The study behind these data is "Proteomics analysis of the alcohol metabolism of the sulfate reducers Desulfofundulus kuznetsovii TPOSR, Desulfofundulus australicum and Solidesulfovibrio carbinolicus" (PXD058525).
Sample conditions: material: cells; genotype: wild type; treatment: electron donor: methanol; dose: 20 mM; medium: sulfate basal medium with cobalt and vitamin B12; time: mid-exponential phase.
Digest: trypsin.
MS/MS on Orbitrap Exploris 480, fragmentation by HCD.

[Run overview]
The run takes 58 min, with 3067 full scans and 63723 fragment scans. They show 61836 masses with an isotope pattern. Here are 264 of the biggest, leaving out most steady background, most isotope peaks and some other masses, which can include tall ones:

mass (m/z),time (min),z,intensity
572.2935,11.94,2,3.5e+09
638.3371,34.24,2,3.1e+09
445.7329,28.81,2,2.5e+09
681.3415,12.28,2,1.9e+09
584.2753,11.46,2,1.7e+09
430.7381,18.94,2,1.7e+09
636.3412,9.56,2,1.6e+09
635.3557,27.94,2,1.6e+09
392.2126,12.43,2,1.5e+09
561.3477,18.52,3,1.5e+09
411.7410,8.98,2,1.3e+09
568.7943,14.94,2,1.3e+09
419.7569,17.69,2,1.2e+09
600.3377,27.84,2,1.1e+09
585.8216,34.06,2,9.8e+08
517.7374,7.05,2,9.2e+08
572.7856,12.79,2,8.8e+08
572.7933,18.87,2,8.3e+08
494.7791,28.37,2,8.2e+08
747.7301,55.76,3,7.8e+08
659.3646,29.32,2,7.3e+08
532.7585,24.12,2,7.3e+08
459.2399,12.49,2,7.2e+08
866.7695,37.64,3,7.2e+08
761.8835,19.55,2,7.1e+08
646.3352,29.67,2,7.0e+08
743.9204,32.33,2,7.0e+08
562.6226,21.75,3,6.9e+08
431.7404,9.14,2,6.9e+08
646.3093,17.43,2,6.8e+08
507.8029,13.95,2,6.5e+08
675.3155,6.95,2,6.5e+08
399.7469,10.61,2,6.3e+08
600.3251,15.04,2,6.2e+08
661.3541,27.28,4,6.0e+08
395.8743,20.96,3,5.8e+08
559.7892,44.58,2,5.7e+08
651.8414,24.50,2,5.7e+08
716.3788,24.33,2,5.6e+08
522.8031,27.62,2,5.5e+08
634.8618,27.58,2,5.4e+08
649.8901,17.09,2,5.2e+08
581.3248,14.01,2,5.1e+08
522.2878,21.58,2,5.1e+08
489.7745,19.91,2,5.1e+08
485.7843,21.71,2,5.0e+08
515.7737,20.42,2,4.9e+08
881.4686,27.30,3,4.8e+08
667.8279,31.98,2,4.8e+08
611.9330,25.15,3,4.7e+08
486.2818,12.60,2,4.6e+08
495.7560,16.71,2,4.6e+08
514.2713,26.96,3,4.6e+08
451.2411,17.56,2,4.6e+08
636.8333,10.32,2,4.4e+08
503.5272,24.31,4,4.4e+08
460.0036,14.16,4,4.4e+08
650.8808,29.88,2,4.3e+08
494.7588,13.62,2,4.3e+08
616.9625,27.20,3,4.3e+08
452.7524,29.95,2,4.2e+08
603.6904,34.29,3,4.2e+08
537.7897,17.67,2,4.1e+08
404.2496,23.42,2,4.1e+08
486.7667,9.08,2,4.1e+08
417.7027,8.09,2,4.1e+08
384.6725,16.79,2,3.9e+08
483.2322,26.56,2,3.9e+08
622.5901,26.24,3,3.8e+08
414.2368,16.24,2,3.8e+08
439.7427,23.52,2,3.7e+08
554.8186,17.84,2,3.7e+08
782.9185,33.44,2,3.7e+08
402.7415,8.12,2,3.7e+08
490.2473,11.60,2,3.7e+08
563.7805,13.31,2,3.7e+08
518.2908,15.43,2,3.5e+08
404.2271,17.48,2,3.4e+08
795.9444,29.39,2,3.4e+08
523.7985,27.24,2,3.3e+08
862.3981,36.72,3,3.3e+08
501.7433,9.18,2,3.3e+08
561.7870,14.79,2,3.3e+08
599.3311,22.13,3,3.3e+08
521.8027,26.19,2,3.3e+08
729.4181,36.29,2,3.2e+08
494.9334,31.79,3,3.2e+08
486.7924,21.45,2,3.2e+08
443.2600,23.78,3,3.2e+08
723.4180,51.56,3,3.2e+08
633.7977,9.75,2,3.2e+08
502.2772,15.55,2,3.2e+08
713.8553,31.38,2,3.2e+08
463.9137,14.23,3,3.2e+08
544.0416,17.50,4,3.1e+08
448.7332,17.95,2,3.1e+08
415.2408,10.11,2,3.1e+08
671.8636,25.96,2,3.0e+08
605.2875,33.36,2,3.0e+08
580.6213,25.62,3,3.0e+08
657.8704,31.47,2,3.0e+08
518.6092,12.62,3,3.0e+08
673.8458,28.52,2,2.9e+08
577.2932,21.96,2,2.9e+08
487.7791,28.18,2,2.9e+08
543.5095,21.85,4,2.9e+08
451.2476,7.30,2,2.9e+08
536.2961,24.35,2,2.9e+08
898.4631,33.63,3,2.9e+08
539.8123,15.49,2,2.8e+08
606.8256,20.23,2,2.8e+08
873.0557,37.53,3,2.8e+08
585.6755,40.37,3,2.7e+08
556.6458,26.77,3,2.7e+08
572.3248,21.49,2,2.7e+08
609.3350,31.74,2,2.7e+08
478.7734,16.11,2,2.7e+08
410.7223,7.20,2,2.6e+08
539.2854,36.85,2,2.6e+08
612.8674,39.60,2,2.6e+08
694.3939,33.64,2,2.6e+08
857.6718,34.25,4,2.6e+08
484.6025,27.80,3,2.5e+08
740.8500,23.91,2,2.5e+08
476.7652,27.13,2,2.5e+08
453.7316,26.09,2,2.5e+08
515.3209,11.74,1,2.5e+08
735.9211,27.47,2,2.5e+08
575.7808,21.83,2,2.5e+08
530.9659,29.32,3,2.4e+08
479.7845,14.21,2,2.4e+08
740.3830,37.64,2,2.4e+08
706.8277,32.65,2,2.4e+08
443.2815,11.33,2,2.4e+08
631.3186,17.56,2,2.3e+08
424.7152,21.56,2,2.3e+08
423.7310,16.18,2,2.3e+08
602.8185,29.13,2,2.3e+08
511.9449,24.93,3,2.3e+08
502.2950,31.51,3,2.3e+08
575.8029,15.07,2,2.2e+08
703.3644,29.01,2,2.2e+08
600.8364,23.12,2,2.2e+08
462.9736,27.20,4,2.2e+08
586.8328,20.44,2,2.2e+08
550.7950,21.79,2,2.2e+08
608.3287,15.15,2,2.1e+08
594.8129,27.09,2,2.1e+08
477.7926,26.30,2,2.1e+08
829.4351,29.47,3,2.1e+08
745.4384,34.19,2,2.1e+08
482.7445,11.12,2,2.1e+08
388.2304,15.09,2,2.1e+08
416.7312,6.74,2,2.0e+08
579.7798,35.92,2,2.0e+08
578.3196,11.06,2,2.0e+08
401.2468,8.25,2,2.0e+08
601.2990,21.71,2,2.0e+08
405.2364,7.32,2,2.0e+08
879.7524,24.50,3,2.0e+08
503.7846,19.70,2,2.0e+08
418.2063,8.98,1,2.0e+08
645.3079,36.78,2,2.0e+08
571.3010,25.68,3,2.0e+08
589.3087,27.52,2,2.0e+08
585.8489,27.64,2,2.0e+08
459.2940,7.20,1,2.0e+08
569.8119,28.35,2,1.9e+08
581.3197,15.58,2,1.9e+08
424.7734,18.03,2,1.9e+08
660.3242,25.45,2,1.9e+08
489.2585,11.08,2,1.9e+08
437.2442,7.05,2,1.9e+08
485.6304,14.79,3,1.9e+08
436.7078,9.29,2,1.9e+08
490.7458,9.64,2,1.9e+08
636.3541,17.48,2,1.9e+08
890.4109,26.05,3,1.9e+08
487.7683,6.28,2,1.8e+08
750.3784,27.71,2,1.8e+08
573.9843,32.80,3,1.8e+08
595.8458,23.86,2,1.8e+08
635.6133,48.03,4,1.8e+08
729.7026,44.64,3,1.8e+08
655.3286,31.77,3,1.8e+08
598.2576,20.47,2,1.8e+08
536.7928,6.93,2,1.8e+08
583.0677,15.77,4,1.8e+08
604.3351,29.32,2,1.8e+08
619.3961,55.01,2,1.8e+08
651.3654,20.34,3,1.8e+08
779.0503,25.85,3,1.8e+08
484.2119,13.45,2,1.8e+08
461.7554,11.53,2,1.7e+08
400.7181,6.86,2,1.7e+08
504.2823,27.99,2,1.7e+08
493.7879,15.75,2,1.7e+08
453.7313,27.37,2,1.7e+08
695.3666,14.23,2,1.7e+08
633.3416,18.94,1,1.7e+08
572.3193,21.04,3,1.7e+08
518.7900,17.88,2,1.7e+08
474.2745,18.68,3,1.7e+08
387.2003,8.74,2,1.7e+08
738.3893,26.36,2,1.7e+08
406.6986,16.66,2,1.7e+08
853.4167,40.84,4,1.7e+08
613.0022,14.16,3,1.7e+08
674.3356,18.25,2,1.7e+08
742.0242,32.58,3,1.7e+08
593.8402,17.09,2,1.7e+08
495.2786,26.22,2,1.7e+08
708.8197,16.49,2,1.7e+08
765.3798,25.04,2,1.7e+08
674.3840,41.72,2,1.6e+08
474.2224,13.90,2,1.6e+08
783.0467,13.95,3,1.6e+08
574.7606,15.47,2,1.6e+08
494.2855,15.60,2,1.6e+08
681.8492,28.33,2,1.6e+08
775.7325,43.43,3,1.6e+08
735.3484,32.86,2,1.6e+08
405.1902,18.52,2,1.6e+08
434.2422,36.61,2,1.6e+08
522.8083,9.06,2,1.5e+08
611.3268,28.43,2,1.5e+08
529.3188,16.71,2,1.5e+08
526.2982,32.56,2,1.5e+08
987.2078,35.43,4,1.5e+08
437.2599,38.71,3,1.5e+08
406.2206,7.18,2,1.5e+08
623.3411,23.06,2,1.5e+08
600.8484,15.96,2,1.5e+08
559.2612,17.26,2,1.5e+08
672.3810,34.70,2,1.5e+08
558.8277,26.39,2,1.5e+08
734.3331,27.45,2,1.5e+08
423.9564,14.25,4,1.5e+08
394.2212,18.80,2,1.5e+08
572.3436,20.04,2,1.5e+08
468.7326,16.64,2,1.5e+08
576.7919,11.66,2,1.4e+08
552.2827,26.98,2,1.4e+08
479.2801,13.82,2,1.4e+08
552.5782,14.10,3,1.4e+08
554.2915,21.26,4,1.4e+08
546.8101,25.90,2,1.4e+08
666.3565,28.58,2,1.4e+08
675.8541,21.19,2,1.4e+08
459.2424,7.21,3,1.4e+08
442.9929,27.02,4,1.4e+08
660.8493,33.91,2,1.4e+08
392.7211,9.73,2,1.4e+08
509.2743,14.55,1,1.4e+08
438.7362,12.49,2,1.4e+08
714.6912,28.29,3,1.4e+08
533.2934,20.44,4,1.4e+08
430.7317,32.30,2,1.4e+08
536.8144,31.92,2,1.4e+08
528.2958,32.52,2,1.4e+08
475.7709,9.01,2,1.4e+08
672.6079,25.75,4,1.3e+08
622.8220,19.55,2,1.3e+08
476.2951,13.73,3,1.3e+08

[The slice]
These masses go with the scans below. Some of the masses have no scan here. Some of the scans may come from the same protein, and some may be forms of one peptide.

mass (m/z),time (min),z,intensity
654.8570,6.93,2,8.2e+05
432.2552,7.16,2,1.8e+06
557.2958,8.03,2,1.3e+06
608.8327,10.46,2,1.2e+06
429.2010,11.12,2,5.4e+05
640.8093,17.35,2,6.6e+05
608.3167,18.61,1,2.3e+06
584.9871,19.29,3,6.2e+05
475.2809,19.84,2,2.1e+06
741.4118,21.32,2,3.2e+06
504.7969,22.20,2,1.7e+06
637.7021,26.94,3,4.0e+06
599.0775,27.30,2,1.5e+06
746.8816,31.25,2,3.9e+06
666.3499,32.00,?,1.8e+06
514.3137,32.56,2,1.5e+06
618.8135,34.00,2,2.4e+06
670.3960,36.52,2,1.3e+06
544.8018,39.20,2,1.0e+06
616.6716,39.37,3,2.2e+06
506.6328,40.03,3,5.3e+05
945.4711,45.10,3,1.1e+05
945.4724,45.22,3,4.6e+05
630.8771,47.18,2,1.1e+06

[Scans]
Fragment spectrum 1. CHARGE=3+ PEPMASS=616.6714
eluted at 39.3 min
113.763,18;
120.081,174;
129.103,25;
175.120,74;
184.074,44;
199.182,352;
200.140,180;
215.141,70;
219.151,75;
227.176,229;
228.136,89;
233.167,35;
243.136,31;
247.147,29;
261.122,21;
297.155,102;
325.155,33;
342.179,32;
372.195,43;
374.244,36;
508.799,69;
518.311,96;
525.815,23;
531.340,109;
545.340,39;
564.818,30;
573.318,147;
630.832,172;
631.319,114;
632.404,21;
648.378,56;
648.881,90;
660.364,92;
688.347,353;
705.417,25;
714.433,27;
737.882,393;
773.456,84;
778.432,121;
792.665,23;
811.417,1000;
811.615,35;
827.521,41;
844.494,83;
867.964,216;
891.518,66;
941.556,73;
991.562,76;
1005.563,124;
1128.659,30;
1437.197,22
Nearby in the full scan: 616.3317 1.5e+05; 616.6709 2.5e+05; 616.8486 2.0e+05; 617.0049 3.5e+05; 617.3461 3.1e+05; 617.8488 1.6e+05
Assignments: 175.120 y1 +R | 531.340 y4 +SLR | 508.799 y9^2 | 573.318 y10^2 +E | 630.832 y11^2 +D | 688.347 y12^2 +D | 737.882 y13^2 +V | 811.417 y14^2 +F | 867.964 y15^2 +L | 227.176 b2 +IL | 374.244 b3 +F | 199.182 a2 | 219.151 FV-CO internal | 247.147 FV internal | 120.081 immonium F
Proposed peptide: ILFVDDESAVLDSLRR
P(correct): 99%
Likely also present: ELFALDIASVR [z=2] - 243.136 b2 | 545.340 y5 | 773.456 y7 | 844.494 y8 | 991.562 y9

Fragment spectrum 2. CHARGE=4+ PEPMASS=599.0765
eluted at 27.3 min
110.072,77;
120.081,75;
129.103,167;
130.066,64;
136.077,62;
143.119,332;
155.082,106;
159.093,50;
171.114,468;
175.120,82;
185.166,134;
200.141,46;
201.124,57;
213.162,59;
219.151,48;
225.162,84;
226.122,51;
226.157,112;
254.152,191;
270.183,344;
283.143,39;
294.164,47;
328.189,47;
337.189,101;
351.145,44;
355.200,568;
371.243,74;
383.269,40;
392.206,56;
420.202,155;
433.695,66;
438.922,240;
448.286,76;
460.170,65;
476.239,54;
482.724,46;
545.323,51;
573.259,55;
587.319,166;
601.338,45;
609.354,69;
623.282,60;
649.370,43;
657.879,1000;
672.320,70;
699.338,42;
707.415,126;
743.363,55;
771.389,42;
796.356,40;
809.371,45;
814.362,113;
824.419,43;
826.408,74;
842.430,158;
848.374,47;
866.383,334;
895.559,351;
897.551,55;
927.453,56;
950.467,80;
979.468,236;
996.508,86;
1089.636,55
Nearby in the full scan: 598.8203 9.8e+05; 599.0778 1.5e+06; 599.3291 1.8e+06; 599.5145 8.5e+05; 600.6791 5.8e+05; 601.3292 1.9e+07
Assignments: 175.120 y1 +R | 371.243 y3 +PV | 895.559 y7 | 448.286 y7^2 | 1089.636 y9 +GH | 545.323 y9^2 | 609.354 y10^2 +Q | 657.879 y11^2 +P | 438.922 y11^3 | 707.415 y12^2 +V | 623.282 b5 | 809.371 b6 +W | 866.383 b7 +G | 433.695 b7^2 | 979.468 b8 +I | 649.370 y11-NH3^2 | 848.374 b7-H2O | 672.320 b12-NH3^2 | 201.124 a2 | 143.119 GI-CO internal | 171.114 GI internal | 185.166 IV-CO internal | 213.162 IV internal | 226.122 PQ internal | 226.157 KP internal | 270.183 GIV internal | 283.143 PQG internal | 420.202 PQGH internal | 110.072 immonium H | 159.093 immonium W
Proposed peptide: EVHEQWGIVPQGHPWLKPVR with an M+1 precursor
P(correct): 99%

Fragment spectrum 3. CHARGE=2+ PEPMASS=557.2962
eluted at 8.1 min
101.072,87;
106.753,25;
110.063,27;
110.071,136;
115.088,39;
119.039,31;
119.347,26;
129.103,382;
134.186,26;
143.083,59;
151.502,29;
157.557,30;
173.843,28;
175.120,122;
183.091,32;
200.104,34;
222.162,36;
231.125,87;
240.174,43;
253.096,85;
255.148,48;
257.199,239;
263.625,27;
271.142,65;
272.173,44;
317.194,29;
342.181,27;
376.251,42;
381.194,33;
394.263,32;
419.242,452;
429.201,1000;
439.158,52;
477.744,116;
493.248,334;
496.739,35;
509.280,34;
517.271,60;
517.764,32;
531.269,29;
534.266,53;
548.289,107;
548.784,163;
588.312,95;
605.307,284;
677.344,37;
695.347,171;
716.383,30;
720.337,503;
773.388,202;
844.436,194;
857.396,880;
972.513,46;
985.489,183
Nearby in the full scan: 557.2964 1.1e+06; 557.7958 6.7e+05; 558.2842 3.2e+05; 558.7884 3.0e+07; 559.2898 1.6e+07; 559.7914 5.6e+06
Assignments: 175.120 y1 +R | 272.173 y2 +P | 419.242 y3 +F | 534.266 y4 +D | 605.307 y5 +A | 720.337 y6 +D | 857.396 y7 +H | 429.201 y7^2 | 985.489 y8 +K | 493.248 y8^2 | 257.199 b2 +KK | 394.263 b3 +H | 509.280 b4 +D | 255.148 b4^2 | 695.347 b6 +AD | 240.174 b2-NH3 | 376.251 b3-H2O | 677.344 b6-H2O | 548.289 p-H2O^2 | 548.784 p-NH3^2 | 253.096 HD internal | 439.158 HDAD internal | 110.071 immonium H
Proposed peptide: KKHDADFPR
P(correct): 99%

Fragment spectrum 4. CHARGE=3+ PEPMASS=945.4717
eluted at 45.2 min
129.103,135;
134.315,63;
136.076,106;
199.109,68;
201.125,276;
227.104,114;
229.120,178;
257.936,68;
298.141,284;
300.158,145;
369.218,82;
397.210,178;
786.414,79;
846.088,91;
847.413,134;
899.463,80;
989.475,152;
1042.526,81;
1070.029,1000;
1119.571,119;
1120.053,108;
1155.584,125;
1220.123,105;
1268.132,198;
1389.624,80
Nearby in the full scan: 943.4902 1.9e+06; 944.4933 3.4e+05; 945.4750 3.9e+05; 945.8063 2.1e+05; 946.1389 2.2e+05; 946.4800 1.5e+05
Assignments: 847.413 y8 | 989.475 y10 +AA | 1070.029 y21^2 | 1119.571 y22^2 +V | 1268.132 y25^2 +PEA | 229.120 b2 +DI | 300.158 b3 +A | 397.210 b4 +P | 201.125 a2 | 369.218 a4 | 199.109 PE-CO internal | 227.104 PE internal | 298.141 APE internal
Proposed peptide: DIAPEAVPLMLTGHGDLDAAMAAVNEGR
P(correct): 90%

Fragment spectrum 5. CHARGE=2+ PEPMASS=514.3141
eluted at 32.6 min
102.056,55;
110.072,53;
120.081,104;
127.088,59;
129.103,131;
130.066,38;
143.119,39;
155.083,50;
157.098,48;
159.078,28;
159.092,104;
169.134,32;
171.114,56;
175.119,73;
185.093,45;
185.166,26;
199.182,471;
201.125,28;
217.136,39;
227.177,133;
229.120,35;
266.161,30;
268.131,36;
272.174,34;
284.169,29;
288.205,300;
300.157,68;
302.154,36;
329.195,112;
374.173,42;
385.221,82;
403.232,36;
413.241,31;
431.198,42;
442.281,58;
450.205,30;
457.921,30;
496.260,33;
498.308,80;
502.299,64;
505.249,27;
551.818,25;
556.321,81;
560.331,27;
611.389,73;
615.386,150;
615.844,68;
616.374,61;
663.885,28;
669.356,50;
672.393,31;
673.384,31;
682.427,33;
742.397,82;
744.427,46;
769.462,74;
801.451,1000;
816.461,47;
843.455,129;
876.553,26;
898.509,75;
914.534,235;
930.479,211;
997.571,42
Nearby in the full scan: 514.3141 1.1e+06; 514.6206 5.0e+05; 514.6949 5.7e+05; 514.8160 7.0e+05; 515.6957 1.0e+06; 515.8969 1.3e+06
Assignments: 175.119 y1 +R | 288.205 y2 +L | 403.232 y3 +D | 502.299 y4 +V | 615.386 y5 +L | 744.427 y6 +E | 801.451 y7 +G | 914.534 y8 +L | 227.177 b2 +IL | 413.241 b4 +GE | 385.221 y3-H2O | 199.182 a2 | 201.125 DL-CO internal | 229.120 DL internal | 300.157 LGE internal | 102.056 immonium E
Proposed peptide: ILGELVDLR
P(correct): 99%
Likely also present: IGPFEVESALITHK [z=3] - 171.114 b2 | 498.308 y4 | 611.389 y5 | 682.427 y6 | 769.462 y7 | 898.509 y8 | 997.571 y9

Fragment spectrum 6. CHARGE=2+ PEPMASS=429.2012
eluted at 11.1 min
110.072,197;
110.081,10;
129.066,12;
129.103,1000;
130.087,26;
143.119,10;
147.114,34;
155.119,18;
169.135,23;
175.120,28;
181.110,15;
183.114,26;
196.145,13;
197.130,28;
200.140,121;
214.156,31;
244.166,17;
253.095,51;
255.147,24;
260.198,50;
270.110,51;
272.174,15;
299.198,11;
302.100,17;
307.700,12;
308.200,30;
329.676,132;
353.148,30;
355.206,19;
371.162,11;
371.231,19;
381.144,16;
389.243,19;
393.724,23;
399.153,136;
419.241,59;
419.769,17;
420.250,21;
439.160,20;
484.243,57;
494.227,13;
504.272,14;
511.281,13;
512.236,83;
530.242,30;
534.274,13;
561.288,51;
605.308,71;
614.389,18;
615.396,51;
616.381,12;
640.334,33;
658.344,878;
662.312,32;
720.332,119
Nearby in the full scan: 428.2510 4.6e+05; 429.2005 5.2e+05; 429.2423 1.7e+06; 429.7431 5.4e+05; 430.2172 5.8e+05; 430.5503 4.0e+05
Against scan 3, this peptide measures about 256.19 Da lighter. The peaks in common include that scan's y1, y2, y3, y4, y5 and y6. Moved by the same mass: that scan's b4 to 253.095 (b2 here), b6 to 439.160 (b4 here).
Assignments: 175.120 y1 +R | 272.174 y2 +P | 419.241 y3 +F | 534.274 y4 +D | 605.308 y5 +A | 720.332 y6 +D | 253.095 b2 +HD | 439.160 b4 +AD | 255.147 y2-NH3 | 110.072 immonium H
Proposed peptide: HDADFPR
P(correct): 99%

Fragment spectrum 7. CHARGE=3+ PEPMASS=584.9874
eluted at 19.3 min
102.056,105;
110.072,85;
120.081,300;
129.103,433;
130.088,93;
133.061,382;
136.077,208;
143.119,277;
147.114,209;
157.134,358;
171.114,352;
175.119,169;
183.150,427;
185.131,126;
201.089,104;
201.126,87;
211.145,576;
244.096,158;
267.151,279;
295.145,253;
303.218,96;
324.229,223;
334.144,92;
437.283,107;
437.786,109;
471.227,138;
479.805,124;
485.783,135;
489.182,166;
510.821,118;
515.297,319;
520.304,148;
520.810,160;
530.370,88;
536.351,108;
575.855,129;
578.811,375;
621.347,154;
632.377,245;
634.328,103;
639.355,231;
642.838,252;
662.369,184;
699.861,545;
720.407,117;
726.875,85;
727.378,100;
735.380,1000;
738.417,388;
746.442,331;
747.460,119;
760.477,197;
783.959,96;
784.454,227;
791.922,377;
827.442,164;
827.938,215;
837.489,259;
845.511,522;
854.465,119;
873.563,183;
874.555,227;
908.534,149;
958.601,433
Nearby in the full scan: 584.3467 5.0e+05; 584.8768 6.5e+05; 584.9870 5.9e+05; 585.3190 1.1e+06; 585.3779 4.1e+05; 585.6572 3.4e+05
Assignments: 175.119 y1 +R | 578.811 y10^2 | 642.838 y11^2 +Q | 699.861 y12^2 +N | 735.380 y13^2 +A | 791.922 y14^2 +I | 827.442 y15^2 +A | 171.114 b2 +VA | 634.328 y11-NH3^2 | 143.119 a2 | 102.056 immonium E | 827.938 y15^2+i
Proposed peptide: VAIANQGEVPQSIRDR
P(correct): 99%

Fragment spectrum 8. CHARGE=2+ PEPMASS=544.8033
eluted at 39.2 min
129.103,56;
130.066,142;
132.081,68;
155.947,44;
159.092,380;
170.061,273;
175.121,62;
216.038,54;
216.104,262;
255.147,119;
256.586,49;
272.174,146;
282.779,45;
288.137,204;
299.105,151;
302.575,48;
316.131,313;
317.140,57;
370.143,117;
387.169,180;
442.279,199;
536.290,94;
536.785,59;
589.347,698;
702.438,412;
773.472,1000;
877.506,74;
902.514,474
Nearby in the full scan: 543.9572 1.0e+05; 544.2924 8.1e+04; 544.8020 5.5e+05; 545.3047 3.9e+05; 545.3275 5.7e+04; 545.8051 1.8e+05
Assignments: 175.121 y1 +R | 272.174 y2 +P | 442.279 y4 +GL | 589.347 y5 +F | 702.438 y6 +L | 773.472 y7 +A | 902.514 y8 +E | 316.131 b2 +WE | 387.169 b3 +A | 255.147 y2-NH3 | 288.137 a2 | 536.290 p-NH3^2 | 159.092 immonium W
Proposed peptide: WEALFGLPR
P(correct): 99%

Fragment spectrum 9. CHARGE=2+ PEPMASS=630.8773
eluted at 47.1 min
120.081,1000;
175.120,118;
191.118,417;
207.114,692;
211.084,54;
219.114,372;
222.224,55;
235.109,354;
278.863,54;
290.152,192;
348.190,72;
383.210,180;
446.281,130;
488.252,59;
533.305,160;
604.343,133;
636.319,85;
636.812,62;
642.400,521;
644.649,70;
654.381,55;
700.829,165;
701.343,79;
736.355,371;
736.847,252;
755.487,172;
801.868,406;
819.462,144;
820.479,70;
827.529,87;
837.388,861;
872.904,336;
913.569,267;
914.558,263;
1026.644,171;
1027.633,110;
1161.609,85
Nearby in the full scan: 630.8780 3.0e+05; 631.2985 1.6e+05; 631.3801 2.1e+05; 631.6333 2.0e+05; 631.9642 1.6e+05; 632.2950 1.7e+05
Assignments: 446.281 y3 +WIK | 642.400 y5 +PV | 755.487 y6 +I | 913.569 y8 +SA | 1026.644 y9 +L | 235.109 b2 +SF | 348.190 b3 +L | 488.252 b5-H2O | 207.114 a2 | 383.210 PVW internal | 120.081 immonium F
Proposed peptide: SFLSAIPVWIK
P(correct): 99%

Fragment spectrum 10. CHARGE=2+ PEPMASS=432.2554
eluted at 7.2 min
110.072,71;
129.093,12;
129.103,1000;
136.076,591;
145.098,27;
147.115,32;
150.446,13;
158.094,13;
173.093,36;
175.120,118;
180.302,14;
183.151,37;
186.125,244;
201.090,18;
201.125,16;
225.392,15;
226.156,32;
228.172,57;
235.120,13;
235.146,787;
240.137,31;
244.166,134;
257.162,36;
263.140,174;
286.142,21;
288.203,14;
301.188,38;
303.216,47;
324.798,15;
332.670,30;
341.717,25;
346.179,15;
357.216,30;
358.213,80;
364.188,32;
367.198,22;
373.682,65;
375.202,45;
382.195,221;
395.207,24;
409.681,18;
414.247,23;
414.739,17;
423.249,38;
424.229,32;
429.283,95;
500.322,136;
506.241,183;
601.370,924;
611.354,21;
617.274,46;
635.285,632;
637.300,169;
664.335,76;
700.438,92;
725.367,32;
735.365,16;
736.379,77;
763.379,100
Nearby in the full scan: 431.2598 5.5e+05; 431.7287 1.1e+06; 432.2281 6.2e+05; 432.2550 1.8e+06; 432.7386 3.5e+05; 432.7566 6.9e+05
Assignments: 147.115 y1 +K | 244.166 y2 +P | 429.283 y4 +GK | 500.322 y5 +A | 601.370 y6 +T | 301.188 y6^2 | 700.438 y7 +V | 263.140 b2 +YV | 364.188 b3 +T | 129.103 y1-H2O | 226.156 y2-H2O | 341.717 y7-H2O^2 | 346.179 b3-H2O | 235.146 a2 | 423.249 p-H2O^2 | 145.098 TA-CO internal | 173.093 TA internal | 186.125 GK internal | 201.125 VT internal | 257.162 AGK internal | 358.213 TAGK internal | 136.076 immonium Y
Proposed peptide: YVTAGKPK
P(correct): 99%
Likely also present: VKEMAER [z=2] - 175.120 y1 | 228.172 b2 | 357.216 b3 | 375.202 y3 | 506.241 y4 | 635.285 y5 | 763.379 y6

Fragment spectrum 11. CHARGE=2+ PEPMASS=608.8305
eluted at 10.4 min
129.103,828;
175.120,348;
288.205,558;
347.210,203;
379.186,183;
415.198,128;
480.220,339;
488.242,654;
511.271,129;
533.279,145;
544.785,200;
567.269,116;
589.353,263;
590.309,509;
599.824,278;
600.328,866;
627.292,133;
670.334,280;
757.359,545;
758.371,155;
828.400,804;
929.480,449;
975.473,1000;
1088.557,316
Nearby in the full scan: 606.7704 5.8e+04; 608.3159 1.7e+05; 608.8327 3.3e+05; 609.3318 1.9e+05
Assignments: 175.120 y1 +R | 347.210 y3 +TA | 533.279 y5 +AD | 670.334 y6 +H | 757.359 y7 +S | 379.186 y7^2 | 828.400 y8 +A | 975.473 y9 +F | 488.242 y9^2 | 1088.557 y10 +L | 544.785 y10^2 | 599.824 p-H2O^2
Proposed peptide: KLFASHADTAR
P(correct): 99%

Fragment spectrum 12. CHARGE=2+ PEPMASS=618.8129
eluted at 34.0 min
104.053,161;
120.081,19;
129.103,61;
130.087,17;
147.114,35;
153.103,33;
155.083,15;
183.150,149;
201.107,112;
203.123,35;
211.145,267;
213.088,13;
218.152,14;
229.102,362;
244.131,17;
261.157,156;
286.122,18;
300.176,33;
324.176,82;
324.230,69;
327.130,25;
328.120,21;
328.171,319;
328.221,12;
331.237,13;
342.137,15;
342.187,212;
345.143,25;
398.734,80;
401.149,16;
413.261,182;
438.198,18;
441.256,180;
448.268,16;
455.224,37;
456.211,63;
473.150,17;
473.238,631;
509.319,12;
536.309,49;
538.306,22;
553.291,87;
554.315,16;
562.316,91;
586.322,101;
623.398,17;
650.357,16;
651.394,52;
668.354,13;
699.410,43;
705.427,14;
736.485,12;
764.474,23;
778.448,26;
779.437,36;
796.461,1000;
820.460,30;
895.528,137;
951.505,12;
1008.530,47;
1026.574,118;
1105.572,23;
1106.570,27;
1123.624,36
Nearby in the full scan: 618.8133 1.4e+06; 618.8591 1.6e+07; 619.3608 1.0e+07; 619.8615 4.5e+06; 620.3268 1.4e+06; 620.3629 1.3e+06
Assignments: 147.114 y1 +K | 218.152 y2 +A | 331.237 y3 +L | 705.427 y7 | 820.460 y8 +D | 951.505 y9 +M | 1008.530 y10 +G | 1105.572 y11 +P | 553.291 y11^2 | 229.102 b2 +MP | 286.122 b3 +G | 129.103 y1-H2O | 130.087 y1-NH3 | 201.107 a2 | 104.053 immonium M | 120.081 immonium F | 1106.570 y11+i
Proposed peptide: MPGMDGVAFLAK
P(correct): 99%
Likely also present: LPMVPLLPDNK [z=2] - 211.145 b2 | 261.157 y2 | 342.187 b3 | 441.256 b4 | 473.238 y4 | 538.306 b5 | 586.322 y5 | 651.394 b6 | 699.410 y6 | 764.474 b7 | 796.461 y7 | 895.528 y8 | 1026.574 y9 | 1123.624 y10

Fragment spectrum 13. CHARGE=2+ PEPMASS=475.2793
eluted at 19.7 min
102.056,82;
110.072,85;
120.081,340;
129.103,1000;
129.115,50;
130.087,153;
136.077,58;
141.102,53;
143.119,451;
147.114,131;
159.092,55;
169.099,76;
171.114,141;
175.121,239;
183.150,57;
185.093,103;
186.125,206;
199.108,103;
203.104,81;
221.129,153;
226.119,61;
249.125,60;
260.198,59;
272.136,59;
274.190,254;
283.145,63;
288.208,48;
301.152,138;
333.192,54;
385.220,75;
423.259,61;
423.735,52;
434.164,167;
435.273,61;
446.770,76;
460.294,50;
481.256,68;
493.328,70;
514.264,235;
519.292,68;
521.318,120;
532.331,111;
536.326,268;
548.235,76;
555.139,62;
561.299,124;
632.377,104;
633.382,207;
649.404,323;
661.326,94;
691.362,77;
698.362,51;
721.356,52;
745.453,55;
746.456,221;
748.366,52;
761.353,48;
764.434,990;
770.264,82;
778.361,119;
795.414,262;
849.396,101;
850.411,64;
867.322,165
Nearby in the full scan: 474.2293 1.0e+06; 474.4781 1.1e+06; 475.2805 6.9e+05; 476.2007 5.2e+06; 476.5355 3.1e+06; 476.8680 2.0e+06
Assignments: 175.121 y1 +R | 288.208 y2 +L | 435.273 y3 +F | 536.326 y4 +T | 649.404 y5 +I | 764.434 y6 +D | 446.770 y7^2 +K | 186.125 b2 +GK | 301.152 b3 +D | 519.292 y4-NH3 | 632.377 y5-NH3 | 169.099 b2-NH3 | 283.145 b3-H2O | 199.108 b4-NH3^2 | 120.081 immonium F | 129.115 immonium R
Proposed peptide: GKDITFLR
P(correct): 99%

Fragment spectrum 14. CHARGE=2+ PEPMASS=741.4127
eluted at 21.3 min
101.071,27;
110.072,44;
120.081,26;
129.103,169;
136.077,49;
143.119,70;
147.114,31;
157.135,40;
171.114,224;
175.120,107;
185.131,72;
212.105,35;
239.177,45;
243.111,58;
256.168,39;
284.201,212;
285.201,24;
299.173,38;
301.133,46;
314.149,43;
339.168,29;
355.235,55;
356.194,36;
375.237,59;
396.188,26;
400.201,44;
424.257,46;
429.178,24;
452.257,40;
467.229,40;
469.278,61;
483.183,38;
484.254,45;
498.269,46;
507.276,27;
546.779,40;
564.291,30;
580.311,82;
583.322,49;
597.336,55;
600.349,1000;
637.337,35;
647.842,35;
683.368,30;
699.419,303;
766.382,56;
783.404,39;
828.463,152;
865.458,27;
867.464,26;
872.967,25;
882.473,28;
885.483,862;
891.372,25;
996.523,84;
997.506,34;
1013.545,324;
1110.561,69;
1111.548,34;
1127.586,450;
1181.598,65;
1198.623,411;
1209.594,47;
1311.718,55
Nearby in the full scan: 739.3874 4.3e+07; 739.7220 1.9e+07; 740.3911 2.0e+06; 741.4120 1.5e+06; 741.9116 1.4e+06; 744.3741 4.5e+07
Compared with scan 7, the neutral mass is about 271.13 Da lighter. The peaks in common include scan 7's b2 and y1. Moved by the same mass, divided by the ion's charge: that scan's y11^2 to 507.276 (y9^2 here), y12^2 to 564.291 (y10^2 here).
Assignments: 175.120 y1 +R | 375.237 y3 +SI | 600.349 y5 +PQ | 699.419 y6 +V | 828.463 y7 +E | 885.483 y8 +G | 1013.545 y9 +Q | 507.276 y9^2 | 1127.586 y10 +N | 564.291 y10^2 | 1198.623 y11 +A | 1311.718 y12 +I | 171.114 b2 +VA | 284.201 b3 +I | 355.235 b4 +A | 469.278 b5 +N | 597.336 b6 +Q | 783.404 b8 +GE | 882.473 b9 +V | 583.322 y5-NH3 | 996.523 y9-NH3 | 498.269 y9-H2O^2 | 1110.561 y10-NH3 | 1181.598 y11-NH3 | 647.842 y12-NH3^2 | 683.368 y13-NH3^2 | 452.257 b5-NH3 | 580.311 b6-NH3 | 637.337 b7-NH3 | 766.382 b8-NH3 | 143.119 a2 | 157.135 AI-CO internal | 185.131 AI internal | 243.111 NQ internal | 256.168 AIA internal | 299.173 IAN internal | 314.149 ANQ internal | 429.178 NQGE internal | 101.071 immonium Q
Proposed peptide: VAIANQGEVPQSIR
P(correct): 99%

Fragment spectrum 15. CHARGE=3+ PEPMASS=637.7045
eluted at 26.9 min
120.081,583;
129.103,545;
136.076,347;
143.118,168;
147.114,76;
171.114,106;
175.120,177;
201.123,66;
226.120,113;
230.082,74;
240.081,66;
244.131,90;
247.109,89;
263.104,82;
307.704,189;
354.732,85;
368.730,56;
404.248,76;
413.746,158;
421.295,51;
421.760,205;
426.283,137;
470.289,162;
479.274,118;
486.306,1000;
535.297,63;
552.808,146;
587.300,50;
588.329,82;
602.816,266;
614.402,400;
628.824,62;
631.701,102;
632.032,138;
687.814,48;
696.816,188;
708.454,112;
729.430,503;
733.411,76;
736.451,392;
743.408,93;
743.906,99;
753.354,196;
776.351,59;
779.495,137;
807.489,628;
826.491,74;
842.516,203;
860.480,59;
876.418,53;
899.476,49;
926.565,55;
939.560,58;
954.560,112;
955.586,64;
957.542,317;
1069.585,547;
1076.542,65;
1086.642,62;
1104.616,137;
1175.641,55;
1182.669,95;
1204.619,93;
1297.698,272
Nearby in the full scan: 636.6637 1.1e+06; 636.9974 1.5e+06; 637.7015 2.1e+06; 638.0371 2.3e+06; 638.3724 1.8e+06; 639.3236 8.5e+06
Assignments: 175.120 y1 +R | 486.306 y4 +PTI | 614.402 y5 +K | 307.704 y5^2 | 729.430 y6 +D | 842.516 y7 +L | 421.760 y7^2 | 957.542 y8 +D | 479.274 y8^2 | 1104.616 y9 +F | 552.808 y9^2 | 1175.641 y10 +A | 588.329 y10^2 | 743.408 y14^2 | 171.114 b2 +GL | 426.283 b4 +VR | 736.451 b8 | 368.730 b8^2 | 807.489 b9 +A | 404.248 b9^2 | 954.560 b10 +F | 1069.585 b11 +D | 535.297 b11^2 | 1182.669 b12 +L | 1297.698 b13 +D | 860.480 b17-NH3^2 | 143.118 a2 | 708.454 a8 | 779.495 a9 | 926.565 a10 | 631.701 p-H2O^3 | 632.032 p-NH3^3 | 244.131 DK internal | 263.104 FD internal | 120.081 immonium F | 743.906 y14^2+i
Proposed peptide: GLVRPGGVAFDLDKPTIR
P(correct): 99%

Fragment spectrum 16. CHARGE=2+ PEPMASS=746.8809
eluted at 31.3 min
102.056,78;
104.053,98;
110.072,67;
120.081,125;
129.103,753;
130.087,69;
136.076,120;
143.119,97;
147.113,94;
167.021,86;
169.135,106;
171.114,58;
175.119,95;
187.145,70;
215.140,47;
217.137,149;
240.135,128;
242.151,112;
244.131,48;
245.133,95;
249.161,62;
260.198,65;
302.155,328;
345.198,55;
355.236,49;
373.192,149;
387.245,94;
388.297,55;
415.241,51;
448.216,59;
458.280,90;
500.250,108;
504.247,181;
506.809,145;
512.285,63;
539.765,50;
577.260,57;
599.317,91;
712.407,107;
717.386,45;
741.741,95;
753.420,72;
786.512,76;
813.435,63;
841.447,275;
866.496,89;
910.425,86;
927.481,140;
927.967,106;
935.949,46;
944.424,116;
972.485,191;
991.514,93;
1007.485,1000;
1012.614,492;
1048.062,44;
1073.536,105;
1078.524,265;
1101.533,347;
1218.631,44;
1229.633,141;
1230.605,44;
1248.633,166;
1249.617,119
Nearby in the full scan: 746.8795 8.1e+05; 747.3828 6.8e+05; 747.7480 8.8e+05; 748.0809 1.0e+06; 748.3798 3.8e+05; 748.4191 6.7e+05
Assignments: 175.119 y1 +R | 448.216 y4 +GSE | 577.260 y5 +E | 910.425 y8 +YGI | 1007.485 y9 +P | 504.247 y9^2 | 1078.524 y10 +A | 539.765 y10^2 | 1248.633 y12 +GL | 245.133 b2 +LM | 302.155 b3 +G | 415.241 b4 +L | 1230.605 y12-H2O | 217.137 a2 | 387.245 a4 | 242.151 GLA internal | 373.192 MGLA internal | 102.056 immonium E | 104.053 immonium M | 136.076 immonium Y
Proposed peptide: LMGLAPYGIEGSER
P(correct): 99%
Likely also present: RIDDVLEMEKPEGLIDKLK [z=3] - 147.113 y1 | 260.198 y2 | 388.297 y3 | 500.250 b4 | 599.317 b5 | 712.407 b6 | 786.512 y7 | 841.447 b7 | 972.485 b8 | 1012.614 y9 | 1101.533 b9 | 1229.633 b10

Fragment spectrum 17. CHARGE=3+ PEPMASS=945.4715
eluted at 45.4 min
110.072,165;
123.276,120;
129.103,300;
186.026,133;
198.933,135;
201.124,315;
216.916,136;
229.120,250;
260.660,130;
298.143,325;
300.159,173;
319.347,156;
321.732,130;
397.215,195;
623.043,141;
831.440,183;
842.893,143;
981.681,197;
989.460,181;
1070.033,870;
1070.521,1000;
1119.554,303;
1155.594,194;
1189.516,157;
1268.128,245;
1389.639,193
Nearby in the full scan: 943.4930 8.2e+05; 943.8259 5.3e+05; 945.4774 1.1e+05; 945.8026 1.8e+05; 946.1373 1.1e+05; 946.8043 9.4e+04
Same precursor as scan 4 and at about the same time. Recurring here: scan 4's b2, b3, b4, y21^2, y22^2 and y25^2.
Assignments: 1389.639 y14 | 842.893 y17^2 +TGH | 1070.033 y21^2 | 1119.554 y22^2 +V | 1268.128 y25^2 +PEA | 229.120 b2 +DI | 300.159 b3 +A | 397.215 b4 +P | 201.124 a2 | 298.143 APE internal | 110.072 immonium H
Proposed peptide: DIAPEAVPLMLTGHGDLDAAMAAVNEGR
P(correct): 90%

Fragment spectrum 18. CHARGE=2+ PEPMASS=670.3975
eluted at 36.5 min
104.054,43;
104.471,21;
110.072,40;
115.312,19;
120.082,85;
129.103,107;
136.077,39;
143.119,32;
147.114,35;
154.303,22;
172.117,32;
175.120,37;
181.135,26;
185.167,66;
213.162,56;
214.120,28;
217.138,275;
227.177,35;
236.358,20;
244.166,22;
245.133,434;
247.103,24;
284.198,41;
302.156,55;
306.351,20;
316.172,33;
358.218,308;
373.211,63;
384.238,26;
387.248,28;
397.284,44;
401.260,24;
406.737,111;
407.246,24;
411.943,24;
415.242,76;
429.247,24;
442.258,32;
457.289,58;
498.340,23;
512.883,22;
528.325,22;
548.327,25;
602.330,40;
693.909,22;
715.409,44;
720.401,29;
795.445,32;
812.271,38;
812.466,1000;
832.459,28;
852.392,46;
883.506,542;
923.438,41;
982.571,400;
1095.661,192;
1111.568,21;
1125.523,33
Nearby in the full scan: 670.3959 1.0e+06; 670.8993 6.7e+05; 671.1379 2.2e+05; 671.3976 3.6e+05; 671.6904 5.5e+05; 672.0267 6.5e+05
Assignments: 175.120 y1 +R | 602.330 y5 | 715.409 y6 +I | 812.466 y7 +P | 406.737 y7^2 | 883.506 y8 +A | 442.258 y8^2 | 982.571 y9 +V | 1095.661 y10 +L | 548.327 y10^2 | 245.133 b2 +ML | 358.218 b3 +L | 457.289 b4 +V | 528.325 b5 +A | 384.238 y3-H2O | 795.445 y7-NH3 | 217.138 a2 | 185.167 LV-CO internal | 213.162 LV internal | 227.177 LL internal | 284.198 LVA internal | 397.284 LLVA internal | 104.054 immonium M
Proposed peptide: MLLVAPIAENLR
P(correct): 99%

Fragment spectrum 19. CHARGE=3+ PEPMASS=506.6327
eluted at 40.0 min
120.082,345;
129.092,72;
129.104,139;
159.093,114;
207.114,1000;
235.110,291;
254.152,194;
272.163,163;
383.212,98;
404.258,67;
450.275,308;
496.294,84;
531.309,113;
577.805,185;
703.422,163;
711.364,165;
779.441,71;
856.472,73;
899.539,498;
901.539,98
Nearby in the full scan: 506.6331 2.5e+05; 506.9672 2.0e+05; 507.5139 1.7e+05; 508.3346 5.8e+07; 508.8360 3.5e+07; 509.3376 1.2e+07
Compared with scan 9, the neutral mass is about 257.14 Da heavier. Recurring here: scan 9's b2. Moved by the same mass: scan 9's y3 to 703.422 (y5 here), y5 to 899.539 (y7 here).
Assignments: 404.258 y3 +KEK | 703.422 y5 +WI | 899.539 y7 +PV | 450.275 y7^2 | 235.110 b2 +SF | 129.104 y1-H2O | 207.114 a2 | 254.152 LSA-H2O internal | 272.163 LSA internal | 383.212 PVW internal | 496.294 IPVW internal | 120.082 immonium F | 159.093 immonium W
Proposed peptide: SFLSAIPVWIKEK
P(correct): 90%

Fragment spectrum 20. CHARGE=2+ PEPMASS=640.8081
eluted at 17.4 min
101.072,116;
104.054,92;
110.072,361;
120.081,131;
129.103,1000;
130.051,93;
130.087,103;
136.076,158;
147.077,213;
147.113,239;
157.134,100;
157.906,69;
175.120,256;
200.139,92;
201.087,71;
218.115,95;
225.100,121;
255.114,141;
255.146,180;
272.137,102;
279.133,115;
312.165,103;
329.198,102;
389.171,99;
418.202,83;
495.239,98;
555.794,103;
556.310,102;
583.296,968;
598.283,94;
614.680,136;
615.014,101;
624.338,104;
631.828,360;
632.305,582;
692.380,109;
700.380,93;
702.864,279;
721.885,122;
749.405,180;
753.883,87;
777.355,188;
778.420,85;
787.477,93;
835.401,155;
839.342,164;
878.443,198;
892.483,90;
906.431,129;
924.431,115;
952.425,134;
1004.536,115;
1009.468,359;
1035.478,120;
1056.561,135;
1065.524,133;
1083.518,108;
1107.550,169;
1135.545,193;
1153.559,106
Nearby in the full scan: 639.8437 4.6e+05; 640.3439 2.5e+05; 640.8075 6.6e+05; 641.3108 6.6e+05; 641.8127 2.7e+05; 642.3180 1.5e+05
Assignments: 175.120 y1 +R | 329.198 y3 +GP | 692.380 y6 +SYL | 749.405 y7 +G | 878.443 y8 +E | 583.296 y10^2 +RM | 272.137 b2 +DR | 839.342 b7 | 952.425 b8 +L | 255.146 y2-NH3 | 312.165 y3-NH3 | 255.114 b2-NH3 | 924.431 a8 | 632.305 p-NH3^2 | 104.054 immonium M | 136.076 immonium Y
Proposed peptide: DRMEGSYLGPR
P(correct): 99%

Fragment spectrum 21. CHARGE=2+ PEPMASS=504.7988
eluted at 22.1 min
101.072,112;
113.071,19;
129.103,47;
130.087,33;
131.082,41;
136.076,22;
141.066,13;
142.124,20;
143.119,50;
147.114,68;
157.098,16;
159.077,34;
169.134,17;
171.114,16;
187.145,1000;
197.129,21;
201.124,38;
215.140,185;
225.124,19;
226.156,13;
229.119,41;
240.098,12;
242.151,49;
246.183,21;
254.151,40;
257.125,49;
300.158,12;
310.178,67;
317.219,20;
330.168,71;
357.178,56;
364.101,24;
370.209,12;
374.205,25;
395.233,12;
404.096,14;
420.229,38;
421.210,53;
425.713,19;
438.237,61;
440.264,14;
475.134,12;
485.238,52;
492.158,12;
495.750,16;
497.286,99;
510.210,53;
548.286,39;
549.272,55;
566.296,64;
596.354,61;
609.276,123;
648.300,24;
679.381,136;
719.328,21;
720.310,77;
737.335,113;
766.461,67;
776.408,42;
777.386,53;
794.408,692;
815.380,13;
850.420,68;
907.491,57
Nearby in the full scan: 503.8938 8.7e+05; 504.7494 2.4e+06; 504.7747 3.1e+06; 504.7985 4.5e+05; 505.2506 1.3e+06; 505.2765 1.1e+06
Assignments: 440.264 y4 | 497.286 y5 +G | 596.354 y6 +V | 766.461 y8 +GL | 300.158 b3 +EIG | 225.124 b2-H2O | 395.233 b4-H2O | 215.140 a2
Proposed peptide: EIGLVGPPAR
P(correct): 90%
Likely also present: TLDLQQYK [z=2] - 147.114 y1 | 310.178 y2 | 330.168 b3 | 438.237 y3 | 566.296 y4 | 679.381 y5 | 794.408 y6 | 907.491 y7

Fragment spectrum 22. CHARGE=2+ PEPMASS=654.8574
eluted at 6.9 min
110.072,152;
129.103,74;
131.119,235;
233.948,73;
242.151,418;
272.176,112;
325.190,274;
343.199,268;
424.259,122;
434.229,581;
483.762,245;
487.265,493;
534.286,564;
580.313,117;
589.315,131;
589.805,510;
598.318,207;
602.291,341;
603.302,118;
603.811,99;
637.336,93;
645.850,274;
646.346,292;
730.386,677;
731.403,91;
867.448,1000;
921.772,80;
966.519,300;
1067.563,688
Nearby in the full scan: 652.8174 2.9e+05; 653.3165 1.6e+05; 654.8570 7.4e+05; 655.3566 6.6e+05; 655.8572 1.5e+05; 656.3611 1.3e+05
Assignments: 272.176 y2 +PR | 487.265 y4 +TN | 602.291 y5 +D | 730.386 y6 +K | 867.448 y7 +H | 434.229 y7^2 | 966.519 y8 +V | 483.762 y8^2 | 1067.563 y9 +T | 534.286 y9^2 | 598.318 y10^2 +Q | 242.151 b2 +IQ | 343.199 b3 +T | 589.315 y10-H2O^2 | 589.805 y10-NH3^2 | 325.190 b3-H2O | 424.259 b4-H2O | 645.850 p-H2O^2 | 646.346 p-NH3^2 | 110.072 immonium H
Proposed peptide: IQTVHKDTNPR
P(correct): 99%

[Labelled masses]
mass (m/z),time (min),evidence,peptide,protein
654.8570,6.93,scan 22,IQTVHKDTNPR,Carbamoyltransferase (A0A4P6HG22)
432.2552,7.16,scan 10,YVTAGKPK,histidine kinase (A0A4P6HNZ9)
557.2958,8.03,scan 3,KKHDADFPR,Carbamoyltransferase (A0A4P6HG22)
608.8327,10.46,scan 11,KLFASHADTAR,histidine kinase (A0A4P6HNZ9)
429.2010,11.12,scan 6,HDADFPR,Carbamoyltransferase (A0A4P6HG22)
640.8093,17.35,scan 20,DRMEGSYLGPR,Carbamoyltransferase (A0A4P6HG22)
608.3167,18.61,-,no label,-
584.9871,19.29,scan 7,VAIANQGEVPQSIRDR,histidine kinase (A0A4P6HNZ9)
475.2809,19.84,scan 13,GKDITFLR,Carbamoyltransferase (A0A4P6HG22)
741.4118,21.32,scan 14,VAIANQGEVPQSIR,histidine kinase (A0A4P6HNZ9)
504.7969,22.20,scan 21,EIGLVGPPAR,Hydrogenase (A0A4P6HTH3)
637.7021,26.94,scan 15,GLVRPGGVAFDLDKPTIR,Hydrogenase (A0A4P6HTH3)
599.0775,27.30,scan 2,EVHEQWGIVPQGHPWLKPVR with an M+1 precursor,Hydrogenase (A0A4P6HTH3)
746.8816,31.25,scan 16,LMGLAPYGIEGSER,Carbamoyltransferase (A0A4P6HG22)
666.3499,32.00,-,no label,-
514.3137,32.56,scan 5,ILGELVDLR,Carbamoyltransferase (A0A4P6HG22)
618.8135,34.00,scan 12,MPGMDGVAFLAK,histidine kinase (A0A4P6HNZ9)
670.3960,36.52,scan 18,MLLVAPIAENLR,Carbamoyltransferase (A0A4P6HG22)
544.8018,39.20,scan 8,WEALFGLPR,Carbamoyltransferase (A0A4P6HG22)
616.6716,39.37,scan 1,ILFVDDESAVLDSLRR,histidine kinase (A0A4P6HNZ9)
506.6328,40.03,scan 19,SFLSAIPVWIKEK,Carbamoyltransferase (A0A4P6HG22)
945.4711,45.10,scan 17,DIAPEAVPLMLTGHGDLDAAMAAVNEGR,histidine kinase (A0A4P6HNZ9)
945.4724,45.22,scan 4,DIAPEAVPLMLTGHGDLDAAMAAVNEGR,histidine kinase (A0A4P6HNZ9)
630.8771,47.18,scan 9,SFLSAIPVWIK,Carbamoyltransferase (A0A4P6HG22)

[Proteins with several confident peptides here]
- Scans 1, 4, 7, 10, 11, 12, 14 and 17: 7 peptides of histidine kinase (C3Y92_17790, A0A4P6HNZ9, Solidesulfovibrio carbinolicus). These scans cover residues 7-22, 58-69, 72-99, 226-236, 300-315 and 320-327 of its 365 residues.
- Scans 2, 15 and 21: 3 peptides of Hydrogenase (C3Y92_16515, A0A4P6HTH3, Solidesulfovibrio carbinolicus). These scans cover residues 89-108, 282-299 and 342-351 of its 494 residues.
- Scans 3, 5, 6, 8, 9, 13, 16, 18, 19, 20 and 22: 11 peptides of Carbamoyltransferase (C3Y92_00980, A0A4P6HG22, Solidesulfovibrio carbinolicus). These scans cover residues 37-45, 92-104, 168-175, 205-218, 226-234, 260-268, 372-382, 489-500 and 535-545 of its 621 residues.